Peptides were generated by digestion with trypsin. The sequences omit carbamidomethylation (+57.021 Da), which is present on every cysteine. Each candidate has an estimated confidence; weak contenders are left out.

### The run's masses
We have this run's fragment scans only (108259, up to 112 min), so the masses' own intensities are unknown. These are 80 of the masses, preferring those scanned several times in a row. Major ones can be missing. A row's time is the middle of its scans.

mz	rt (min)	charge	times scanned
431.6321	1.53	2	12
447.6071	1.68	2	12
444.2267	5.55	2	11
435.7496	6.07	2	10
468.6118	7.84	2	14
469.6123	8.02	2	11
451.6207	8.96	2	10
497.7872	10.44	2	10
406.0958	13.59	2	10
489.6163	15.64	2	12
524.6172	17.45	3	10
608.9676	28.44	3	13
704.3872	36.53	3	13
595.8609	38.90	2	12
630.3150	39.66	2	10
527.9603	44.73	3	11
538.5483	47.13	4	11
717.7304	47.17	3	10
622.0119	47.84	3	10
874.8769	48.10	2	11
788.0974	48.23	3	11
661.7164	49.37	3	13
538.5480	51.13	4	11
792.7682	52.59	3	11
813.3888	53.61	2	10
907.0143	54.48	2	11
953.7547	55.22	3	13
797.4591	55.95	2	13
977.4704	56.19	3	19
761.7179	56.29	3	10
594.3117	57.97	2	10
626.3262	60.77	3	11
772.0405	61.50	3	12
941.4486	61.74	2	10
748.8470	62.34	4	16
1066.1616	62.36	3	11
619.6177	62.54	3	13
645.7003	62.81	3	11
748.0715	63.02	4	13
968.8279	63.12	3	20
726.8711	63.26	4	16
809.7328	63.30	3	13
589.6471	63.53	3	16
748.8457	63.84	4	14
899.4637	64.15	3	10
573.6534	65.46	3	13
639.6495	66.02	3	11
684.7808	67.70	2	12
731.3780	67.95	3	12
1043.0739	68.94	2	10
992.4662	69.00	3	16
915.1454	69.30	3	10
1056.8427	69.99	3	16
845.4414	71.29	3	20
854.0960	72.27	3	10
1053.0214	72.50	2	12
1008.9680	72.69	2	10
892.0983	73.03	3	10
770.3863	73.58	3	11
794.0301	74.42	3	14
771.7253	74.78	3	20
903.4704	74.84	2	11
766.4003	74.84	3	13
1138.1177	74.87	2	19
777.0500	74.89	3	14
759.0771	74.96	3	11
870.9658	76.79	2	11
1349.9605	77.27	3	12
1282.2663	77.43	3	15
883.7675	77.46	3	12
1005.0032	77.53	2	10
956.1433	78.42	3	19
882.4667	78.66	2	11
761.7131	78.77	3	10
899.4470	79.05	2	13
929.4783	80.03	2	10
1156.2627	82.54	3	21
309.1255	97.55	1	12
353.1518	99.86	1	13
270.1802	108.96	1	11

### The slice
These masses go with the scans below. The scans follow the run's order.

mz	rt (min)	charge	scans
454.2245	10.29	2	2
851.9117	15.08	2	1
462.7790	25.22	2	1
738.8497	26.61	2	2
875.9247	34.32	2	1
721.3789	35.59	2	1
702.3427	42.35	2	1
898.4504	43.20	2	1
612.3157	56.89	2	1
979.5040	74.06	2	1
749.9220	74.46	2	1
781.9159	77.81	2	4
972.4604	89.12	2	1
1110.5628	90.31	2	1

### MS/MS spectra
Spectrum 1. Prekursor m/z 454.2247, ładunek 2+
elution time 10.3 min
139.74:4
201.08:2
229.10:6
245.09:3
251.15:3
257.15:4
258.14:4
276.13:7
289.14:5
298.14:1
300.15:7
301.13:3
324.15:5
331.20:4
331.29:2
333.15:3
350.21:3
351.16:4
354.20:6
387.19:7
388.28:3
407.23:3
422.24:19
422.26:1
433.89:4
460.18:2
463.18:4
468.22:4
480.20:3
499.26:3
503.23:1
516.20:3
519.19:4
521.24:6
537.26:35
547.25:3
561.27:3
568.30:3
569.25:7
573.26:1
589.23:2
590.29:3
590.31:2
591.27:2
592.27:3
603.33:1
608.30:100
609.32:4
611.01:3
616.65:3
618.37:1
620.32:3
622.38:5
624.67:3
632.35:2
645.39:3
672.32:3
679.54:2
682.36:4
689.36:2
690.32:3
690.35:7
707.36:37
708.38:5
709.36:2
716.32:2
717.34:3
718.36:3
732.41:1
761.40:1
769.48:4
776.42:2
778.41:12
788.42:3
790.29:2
Labelled peaks:
mz,ion
258.14,y2-NH3
276.13,int. FQ
300.15,b3
422.24,y3
537.26,y4
590.29,y5-H2O
591.27,y5-NH3
608.30,y5
707.36,y6
778.41,y7
Possible identities:
* EAVADFQK, high

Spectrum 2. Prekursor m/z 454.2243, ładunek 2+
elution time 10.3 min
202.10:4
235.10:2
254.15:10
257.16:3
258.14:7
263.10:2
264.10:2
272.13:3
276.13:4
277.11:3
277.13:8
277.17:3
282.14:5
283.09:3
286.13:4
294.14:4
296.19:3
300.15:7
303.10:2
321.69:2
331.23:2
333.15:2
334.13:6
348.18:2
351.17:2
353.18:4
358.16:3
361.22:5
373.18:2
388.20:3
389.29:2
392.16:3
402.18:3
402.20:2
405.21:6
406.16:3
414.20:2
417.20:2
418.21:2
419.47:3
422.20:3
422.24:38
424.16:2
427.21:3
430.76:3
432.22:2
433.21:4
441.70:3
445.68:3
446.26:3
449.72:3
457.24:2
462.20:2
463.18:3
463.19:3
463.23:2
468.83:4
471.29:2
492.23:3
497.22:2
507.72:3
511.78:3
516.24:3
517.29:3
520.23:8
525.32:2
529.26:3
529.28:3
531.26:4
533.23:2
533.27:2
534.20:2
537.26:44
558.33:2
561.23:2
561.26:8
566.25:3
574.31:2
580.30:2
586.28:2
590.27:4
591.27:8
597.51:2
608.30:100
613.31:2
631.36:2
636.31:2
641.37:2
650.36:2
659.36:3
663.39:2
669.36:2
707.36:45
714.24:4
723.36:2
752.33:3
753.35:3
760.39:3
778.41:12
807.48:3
The same precursor as scan 1 and at about the same time. The peaks in common include scan 1's b3, y3, y4, y5, y6 and y7.
Labelled peaks:
mz,ion
235.10,int. DF-CO
258.14,y2-NH3
263.10,int. DF
282.14,b3-H2O
300.15,b3
334.13,int. ADF
353.18,b4-H2O
405.21,y3-NH3
422.24,y3
520.23,y4-NH3
537.26,y4
591.27,y5-NH3
608.30,y5
707.36,y6
760.39,y7-H2O
778.41,y7
Possible identities:
* EAVADFQK, high

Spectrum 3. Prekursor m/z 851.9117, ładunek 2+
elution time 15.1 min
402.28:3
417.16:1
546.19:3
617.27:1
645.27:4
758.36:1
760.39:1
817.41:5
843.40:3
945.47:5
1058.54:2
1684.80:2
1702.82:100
Labelled peaks:
mz,ion
402.28,y3
417.16,b4
546.19,b5
645.27,b6
758.36,b7
760.39,y6
817.41,y7
843.40,parent-NH3^2+
945.47,y8
1058.54,y9
1702.82,parent
Possible identities:
* GTEEEVLQGNEDVRK, very high

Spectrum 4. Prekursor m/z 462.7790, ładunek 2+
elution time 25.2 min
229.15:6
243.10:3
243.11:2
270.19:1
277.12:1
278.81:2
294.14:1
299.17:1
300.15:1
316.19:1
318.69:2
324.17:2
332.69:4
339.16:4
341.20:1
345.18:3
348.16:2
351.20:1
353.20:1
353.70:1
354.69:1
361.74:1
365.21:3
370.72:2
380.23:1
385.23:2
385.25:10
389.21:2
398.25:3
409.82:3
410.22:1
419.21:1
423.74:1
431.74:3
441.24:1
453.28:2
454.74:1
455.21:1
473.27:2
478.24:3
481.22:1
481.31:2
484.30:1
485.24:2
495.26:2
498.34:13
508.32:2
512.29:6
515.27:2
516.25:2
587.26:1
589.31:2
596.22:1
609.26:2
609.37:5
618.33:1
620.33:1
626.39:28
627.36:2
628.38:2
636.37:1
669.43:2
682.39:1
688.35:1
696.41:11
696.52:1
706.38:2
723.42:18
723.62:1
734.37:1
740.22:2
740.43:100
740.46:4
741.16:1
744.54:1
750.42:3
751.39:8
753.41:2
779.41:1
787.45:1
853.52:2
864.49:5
Labelled peaks:
mz,ion
229.15,y2
243.11,int. NQ
270.19,int. IR
299.17,b3
370.72,y6^2+
385.25,y3
398.25,int. QIR
481.31,y4-NH3
498.34,y4
512.29,int. NQIR
609.37,y5-NH3
626.39,y5
696.41,b6
740.43,y6
853.52,y7
Possible identities:
* AINQIRPL, very high

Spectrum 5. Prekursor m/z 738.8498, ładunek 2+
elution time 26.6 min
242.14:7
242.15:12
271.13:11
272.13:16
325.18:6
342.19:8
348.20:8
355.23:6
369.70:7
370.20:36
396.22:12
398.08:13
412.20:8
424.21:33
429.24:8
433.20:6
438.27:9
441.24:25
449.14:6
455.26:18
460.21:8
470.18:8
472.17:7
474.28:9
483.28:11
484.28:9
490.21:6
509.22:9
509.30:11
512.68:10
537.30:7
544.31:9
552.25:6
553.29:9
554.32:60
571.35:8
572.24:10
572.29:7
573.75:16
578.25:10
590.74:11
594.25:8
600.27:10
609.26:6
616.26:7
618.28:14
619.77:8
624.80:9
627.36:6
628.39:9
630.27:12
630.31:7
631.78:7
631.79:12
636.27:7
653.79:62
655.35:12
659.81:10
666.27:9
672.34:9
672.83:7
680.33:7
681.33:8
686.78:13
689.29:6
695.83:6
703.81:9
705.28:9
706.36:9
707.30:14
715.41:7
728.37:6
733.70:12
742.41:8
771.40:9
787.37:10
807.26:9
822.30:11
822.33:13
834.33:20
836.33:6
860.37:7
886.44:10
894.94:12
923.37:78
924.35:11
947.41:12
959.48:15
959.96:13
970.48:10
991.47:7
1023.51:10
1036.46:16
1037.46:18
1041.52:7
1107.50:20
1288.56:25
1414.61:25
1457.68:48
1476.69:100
Labelled peaks:
mz,ion
242.15,b3
370.20,b4
424.21,b5-NH3
441.24,b5
537.30,b6-NH3
554.32,b6
578.25,y5
609.26,y11-H2O^2+
618.28,y11^2+
653.79,y12^2+
689.29,y6-H2O
707.30,y6
822.33,y7
923.37,y8
970.48,b10
1036.46,y9
1037.46,y9 isotope
1107.50,y10
1288.56,y12-H2O
1476.69,parent
Possible identities:
* AVAQAITDEACKEA, very high

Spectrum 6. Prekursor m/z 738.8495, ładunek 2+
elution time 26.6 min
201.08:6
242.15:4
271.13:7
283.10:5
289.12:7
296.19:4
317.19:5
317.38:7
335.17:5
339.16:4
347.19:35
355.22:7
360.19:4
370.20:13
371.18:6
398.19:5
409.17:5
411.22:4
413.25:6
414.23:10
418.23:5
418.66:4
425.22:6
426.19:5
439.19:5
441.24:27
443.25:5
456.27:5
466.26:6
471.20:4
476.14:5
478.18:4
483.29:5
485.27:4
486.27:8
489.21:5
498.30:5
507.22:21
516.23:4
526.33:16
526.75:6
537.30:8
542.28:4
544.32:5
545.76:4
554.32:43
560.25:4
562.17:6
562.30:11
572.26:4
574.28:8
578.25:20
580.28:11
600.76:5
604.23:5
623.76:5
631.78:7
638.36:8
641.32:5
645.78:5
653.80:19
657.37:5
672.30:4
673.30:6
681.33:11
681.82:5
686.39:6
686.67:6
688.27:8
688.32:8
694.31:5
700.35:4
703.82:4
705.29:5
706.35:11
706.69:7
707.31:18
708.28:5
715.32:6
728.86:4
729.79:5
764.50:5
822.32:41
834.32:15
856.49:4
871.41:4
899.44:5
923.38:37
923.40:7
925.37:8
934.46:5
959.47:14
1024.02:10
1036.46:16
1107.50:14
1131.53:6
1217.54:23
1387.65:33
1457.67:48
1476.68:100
The same precursor as scan 5 and at about the same time. Recurring here: scan 5's b5, b6, y6, y7, y8, y9, y10 and y12^2+.
Labelled peaks:
mz,ion
242.15,b3
347.19,y3
414.23,int. QAIT
441.24,b5
489.21,y4-H2O
507.22,y4
526.33,a6
537.30,b6-NH3
554.32,b6
560.25,y5-H2O
638.36,b7-NH3
653.80,y12^2+
707.31,y6
822.32,y7
899.44,b9
923.38,y8
1036.46,y9
1107.50,y10
1217.54,y11-H2O
1387.65,b13
Possible identities:
* AVAQAITDEACKEA, very high

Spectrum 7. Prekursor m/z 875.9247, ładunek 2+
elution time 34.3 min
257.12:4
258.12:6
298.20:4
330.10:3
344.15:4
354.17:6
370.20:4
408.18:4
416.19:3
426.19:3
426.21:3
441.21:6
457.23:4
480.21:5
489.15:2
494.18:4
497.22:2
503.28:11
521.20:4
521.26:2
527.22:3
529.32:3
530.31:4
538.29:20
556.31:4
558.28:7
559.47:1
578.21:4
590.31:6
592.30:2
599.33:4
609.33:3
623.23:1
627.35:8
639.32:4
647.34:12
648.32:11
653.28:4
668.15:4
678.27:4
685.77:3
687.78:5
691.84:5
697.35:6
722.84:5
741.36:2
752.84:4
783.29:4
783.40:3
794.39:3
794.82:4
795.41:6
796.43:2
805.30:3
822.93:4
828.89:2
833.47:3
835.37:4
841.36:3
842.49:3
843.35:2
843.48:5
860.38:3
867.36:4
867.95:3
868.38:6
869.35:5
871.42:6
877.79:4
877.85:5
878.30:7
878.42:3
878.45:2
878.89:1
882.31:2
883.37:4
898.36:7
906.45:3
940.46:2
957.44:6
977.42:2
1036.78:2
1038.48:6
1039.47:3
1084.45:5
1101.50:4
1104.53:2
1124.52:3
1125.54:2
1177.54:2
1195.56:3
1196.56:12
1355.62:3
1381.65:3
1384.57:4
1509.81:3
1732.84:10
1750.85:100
Labelled peaks:
mz,ion
370.20,b4
503.28,y5
538.29,b6-H2O
556.31,b6
590.31,y6
609.33,b7-H2O
627.35,b7
647.34,y7
697.35,b8-NH3
783.40,y16^2+
794.39,y8
1104.53,b11
1124.52,y11
1177.54,y12-H2O
1195.56,y12
1381.65,y14
1750.85,parent
Possible identities:
* GQALSVASDQFGSPTSAK, high

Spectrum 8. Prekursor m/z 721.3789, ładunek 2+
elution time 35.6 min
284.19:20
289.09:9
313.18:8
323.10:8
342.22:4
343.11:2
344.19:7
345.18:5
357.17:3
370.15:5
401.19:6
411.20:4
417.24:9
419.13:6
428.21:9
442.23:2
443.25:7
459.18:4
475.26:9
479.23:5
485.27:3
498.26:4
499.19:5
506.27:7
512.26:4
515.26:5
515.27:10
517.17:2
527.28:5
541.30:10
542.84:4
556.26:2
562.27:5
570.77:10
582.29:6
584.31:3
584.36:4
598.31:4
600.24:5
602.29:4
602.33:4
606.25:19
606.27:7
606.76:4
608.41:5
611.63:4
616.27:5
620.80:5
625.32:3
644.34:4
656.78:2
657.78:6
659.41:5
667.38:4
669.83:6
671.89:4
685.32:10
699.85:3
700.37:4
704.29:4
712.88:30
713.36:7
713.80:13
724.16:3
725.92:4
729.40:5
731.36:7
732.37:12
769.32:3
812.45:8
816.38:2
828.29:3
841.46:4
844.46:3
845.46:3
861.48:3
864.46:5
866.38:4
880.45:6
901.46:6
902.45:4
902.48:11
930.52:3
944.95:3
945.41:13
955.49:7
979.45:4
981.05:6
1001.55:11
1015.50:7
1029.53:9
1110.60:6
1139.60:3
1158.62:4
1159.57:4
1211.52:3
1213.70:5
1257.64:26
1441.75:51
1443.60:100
Labelled peaks:
mz,ion
284.19,b3
357.17,int. VEQ
428.21,int. EQGI
506.27,y9-H2O^2+
515.27,y9^2+
541.30,b5
584.31,y5-H2O
598.31,b6
602.33,y5
620.80,y11-NH3^2+
712.88,parent-NH3^2+
713.36,y6-H2O
731.36,y6
844.46,y7
901.46,y8
1029.53,y9
1257.64,y11
Possible identities:
* ALVEQGIEQGIER, very high

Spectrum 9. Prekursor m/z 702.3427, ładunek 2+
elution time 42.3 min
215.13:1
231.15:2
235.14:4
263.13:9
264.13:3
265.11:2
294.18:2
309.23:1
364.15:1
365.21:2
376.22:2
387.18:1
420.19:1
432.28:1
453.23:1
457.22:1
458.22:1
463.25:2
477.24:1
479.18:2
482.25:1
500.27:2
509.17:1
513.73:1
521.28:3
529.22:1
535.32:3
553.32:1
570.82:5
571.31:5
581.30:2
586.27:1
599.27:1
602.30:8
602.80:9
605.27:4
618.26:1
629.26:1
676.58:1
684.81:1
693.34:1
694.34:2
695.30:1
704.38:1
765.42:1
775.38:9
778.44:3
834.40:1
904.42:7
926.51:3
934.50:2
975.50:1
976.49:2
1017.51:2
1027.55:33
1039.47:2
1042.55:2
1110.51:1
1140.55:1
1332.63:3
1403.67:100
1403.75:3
Labelled peaks:
mz,ion
458.22,y4-H2O
500.27,b5
605.27,y5
693.34,parent-H2O^2+
775.38,y7
904.42,y8
1017.51,y9
1332.63,y12
1403.67,parent
Possible identities:
* AVDTLEGLEEEAK, high

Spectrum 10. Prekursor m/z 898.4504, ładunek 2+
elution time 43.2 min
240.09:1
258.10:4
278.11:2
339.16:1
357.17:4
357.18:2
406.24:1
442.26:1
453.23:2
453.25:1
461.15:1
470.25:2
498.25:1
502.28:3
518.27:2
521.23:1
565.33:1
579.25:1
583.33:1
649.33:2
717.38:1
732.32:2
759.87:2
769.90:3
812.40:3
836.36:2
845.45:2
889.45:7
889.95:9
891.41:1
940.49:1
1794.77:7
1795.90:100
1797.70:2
Labelled peaks:
mz,ion
240.09,b2-H2O
278.11,int. YGG
339.16,b3-H2O
357.18,b3
406.24,y3
442.26,a4
453.23,b4-NH3
470.25,b4
518.27,y4-NH3
565.33,b5-H2O
583.33,b5
649.33,y6
769.90,y13^2+
812.40,y7
889.45,parent-H2O^2+
889.95,parent-NH3^2+
1795.90,parent
Possible identities:
* EQVIINTWYGGEMKK, very high

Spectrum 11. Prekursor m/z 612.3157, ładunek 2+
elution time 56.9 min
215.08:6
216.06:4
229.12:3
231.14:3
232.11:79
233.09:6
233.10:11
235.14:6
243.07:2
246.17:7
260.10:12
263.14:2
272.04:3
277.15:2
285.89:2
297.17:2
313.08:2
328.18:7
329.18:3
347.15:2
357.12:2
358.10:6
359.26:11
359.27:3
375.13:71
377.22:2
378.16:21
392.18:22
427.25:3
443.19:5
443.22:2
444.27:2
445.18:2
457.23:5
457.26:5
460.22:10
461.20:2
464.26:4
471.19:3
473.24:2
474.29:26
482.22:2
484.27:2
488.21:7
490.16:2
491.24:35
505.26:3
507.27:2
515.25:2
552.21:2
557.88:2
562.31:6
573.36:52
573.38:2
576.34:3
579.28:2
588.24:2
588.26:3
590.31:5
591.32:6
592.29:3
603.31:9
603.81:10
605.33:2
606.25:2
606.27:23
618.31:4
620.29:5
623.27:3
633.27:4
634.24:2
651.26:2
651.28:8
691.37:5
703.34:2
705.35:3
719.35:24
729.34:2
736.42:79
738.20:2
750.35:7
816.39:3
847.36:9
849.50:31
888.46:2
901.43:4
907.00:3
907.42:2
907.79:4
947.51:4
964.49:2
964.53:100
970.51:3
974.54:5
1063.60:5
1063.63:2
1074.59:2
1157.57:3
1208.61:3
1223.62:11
Labelled peaks:
mz,ion
229.12,int. DL
232.11,a2
235.14,int. YV-CO
246.17,y2
260.10,b2
263.14,int. YV
277.15,int. LY
328.18,int. VDL
357.12,b3-H2O
359.26,y3
375.13,b3
378.16,int. YVD
392.18,int. DLY
427.25,int. VDLV
457.26,y4-NH3
460.22,a4
474.29,y4
488.21,b4
491.24,int. VDLY
573.36,y5
603.31,parent-H2O^2+
603.81,parent-NH3^2+
633.27,b5-H2O
651.28,b5
736.42,y6
750.35,b6
847.36,b7-H2O
849.50,y7
947.51,y8-NH3
964.53,y8
1063.60,y9
1223.62,parent
Possible identities:
* CVDLYVDLVK, very high

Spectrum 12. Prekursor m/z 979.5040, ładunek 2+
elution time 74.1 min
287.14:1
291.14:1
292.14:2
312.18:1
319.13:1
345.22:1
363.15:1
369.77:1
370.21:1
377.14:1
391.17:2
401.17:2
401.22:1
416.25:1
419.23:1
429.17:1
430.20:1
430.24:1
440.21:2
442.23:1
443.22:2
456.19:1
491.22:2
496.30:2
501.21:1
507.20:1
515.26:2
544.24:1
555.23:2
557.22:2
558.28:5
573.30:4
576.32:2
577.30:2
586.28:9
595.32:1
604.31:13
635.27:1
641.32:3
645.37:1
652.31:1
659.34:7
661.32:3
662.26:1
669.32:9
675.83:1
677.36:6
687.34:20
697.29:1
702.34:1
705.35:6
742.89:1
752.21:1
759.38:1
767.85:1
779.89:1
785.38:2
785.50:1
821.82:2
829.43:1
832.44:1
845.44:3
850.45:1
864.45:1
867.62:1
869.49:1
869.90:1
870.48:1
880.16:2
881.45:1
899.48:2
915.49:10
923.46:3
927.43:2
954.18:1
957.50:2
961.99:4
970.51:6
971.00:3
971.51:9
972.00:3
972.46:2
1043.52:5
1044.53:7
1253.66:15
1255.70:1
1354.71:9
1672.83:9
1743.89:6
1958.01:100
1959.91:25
Labelled peaks:
mz,ion
287.14,int. TAN
440.21,b5-NH3
501.21,int. WQDA
595.32,int. PLPTW
604.31,b6
659.34,y6
677.36,a7
687.34,b7-H2O
705.35,b7
779.89,y14^2+
785.38,b8-NH3
915.49,b9
970.51,parent-H2O^2+
971.00,parent-NH3^2+
1043.52,y9
1253.66,y11
1354.71,y12
1672.83,y15
1743.89,y16
1958.01,parent
Possible identities:
* LTANGFTPLPTWQDALGR, high

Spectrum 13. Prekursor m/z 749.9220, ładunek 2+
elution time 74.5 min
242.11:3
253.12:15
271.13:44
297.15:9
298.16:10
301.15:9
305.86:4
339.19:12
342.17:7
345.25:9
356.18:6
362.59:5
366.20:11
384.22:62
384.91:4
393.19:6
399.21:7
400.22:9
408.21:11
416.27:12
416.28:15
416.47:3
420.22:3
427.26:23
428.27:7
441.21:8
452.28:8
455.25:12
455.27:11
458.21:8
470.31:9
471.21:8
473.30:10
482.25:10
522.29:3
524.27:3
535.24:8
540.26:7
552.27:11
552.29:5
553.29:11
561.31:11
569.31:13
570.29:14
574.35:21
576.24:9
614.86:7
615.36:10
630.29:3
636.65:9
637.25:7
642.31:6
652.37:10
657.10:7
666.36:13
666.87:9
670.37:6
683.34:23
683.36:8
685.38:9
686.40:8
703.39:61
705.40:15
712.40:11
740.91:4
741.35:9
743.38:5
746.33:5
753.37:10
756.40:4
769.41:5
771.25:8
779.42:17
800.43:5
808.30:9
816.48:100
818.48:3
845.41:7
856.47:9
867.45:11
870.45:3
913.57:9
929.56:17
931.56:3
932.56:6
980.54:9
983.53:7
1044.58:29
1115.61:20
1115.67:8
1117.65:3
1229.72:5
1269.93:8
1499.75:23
Labelled peaks:
mz,ion
253.12,b3-H2O
271.13,b3
345.25,y3
384.22,b4
400.22,y8-NH3^2+
416.28,y4
455.27,b5
473.30,y5
552.27,b6-H2O
570.29,b6
574.35,y6
614.86,y12^2+
615.36,y12^2+ isotope
666.36,b7-NH3
683.36,b7
685.38,y7-H2O
703.39,y7
740.91,parent-H2O^2+
779.42,b8-NH3
816.48,y8
929.56,y9
1044.58,y10
1115.61,y11
Possible identities:
* NGVLADLLETGAVVK, very high

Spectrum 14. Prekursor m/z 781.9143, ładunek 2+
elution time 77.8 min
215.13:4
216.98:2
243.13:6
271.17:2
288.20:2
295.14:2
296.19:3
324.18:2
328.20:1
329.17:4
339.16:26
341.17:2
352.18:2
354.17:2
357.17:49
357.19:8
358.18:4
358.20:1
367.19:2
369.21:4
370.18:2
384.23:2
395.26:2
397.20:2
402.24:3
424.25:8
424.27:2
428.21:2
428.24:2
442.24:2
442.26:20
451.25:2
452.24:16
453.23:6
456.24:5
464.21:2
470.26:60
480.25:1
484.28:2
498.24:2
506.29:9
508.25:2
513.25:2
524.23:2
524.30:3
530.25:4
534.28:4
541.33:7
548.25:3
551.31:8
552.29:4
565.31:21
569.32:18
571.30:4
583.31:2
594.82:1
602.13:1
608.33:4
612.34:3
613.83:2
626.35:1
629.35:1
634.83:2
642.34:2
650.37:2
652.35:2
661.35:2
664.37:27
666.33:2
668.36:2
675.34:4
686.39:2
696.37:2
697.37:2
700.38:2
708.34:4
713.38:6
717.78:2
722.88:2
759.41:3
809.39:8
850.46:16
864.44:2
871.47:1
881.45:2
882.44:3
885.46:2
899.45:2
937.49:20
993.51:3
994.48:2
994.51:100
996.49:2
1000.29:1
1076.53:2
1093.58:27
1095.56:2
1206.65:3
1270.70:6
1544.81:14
Labelled peaks:
mz,ion
243.13,b2
288.20,y2
339.16,b3-H2O
357.17,b3
402.24,y3
452.24,b4-H2O
453.23,b4-NH3
470.26,b4
541.33,a5
551.31,b5-H2O
552.29,b5-NH3
565.31,y4
569.32,b5
594.82,y10-H2O^2+
608.33,b6-H2O
626.35,b6
652.35,y11-NH3^2+
664.37,y5
713.38,b7
850.46,y6
881.45,b8-H2O
882.44,b8-NH3
899.45,b8
937.49,y7
994.51,y8
1076.53,y9-NH3
1093.58,y9
1206.65,y10
Possible identities:
* EINLVGSWVYNLR, very high

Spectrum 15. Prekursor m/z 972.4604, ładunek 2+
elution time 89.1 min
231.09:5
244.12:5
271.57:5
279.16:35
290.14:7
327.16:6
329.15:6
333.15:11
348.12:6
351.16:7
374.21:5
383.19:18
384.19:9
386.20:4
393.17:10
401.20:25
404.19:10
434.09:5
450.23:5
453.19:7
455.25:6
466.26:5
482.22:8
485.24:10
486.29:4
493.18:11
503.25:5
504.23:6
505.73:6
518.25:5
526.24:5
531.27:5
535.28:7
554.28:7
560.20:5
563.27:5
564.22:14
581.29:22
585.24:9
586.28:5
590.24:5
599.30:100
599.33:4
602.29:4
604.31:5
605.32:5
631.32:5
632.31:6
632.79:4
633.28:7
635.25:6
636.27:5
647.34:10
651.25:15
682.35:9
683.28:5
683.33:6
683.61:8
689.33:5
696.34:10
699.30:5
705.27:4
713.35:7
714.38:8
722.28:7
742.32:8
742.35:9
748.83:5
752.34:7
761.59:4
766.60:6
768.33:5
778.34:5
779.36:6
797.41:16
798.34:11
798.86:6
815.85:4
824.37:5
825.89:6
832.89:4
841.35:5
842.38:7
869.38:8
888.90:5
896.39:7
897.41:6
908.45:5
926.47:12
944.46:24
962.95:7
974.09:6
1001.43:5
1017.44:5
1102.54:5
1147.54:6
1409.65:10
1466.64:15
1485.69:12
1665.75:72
Labelled peaks:
mz,ion
279.16,y2
333.15,int. FGQ
383.19,b4-H2O
401.20,b4
404.19,int. FGQA
493.18,int. CFGQ
518.25,y5-NH3
535.28,y5
581.29,b6-H2O
599.30,b6
682.35,y6
797.41,b8
842.38,y7
896.39,y8-NH3
926.47,b9-H2O
944.46,b9
1102.54,b11
1147.54,y10
1409.65,b13
1466.64,b14
1665.75,b16
Possible identities:
* GITEPTPTFSACFGQAFL, very high

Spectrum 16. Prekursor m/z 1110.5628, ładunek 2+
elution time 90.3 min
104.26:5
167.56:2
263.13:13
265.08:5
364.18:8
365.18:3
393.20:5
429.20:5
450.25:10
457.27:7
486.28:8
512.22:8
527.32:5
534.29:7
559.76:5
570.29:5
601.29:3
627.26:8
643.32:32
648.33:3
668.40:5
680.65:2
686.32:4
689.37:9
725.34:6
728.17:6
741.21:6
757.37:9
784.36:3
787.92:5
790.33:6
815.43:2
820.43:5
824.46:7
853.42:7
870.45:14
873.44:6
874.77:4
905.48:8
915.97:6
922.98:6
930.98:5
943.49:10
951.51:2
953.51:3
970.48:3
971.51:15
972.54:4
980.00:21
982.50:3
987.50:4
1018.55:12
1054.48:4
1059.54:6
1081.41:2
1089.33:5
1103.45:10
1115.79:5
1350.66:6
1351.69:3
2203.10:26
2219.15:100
Labelled peaks:
mz,ion
263.13,y2
364.18,y3
429.20,int. ADLE
534.29,y5
643.32,b6
648.33,y6
757.37,b7
853.42,b8-NH3
870.45,b8
905.48,y8
970.48,b18-H2O^2+
1018.55,y9
1350.66,y12
Possible identities:
* TLADLENICATLKENGITPF, high

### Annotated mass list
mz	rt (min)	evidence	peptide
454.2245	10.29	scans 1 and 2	EAVADFQK
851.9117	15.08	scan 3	GTEEEVLQGNEDVRK
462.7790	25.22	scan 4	AINQIRPL
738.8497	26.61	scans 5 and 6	AVAQAITDEACKEA
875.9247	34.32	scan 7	GQALSVASDQFGSPTSAK
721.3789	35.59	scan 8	ALVEQGIEQGIER
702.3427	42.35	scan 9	AVDTLEGLEEEAK
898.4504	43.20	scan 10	EQVIINTWYGGEMKK
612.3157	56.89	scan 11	CVDLYVDLVK
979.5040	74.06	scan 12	LTANGFTPLPTWQDALGR
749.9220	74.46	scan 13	NGVLADLLETGAVVK
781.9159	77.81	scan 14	EINLVGSWVYNLR
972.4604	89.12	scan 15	GITEPTPTFSACFGQAFL
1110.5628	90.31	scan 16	TLADLENICATLKENGITPF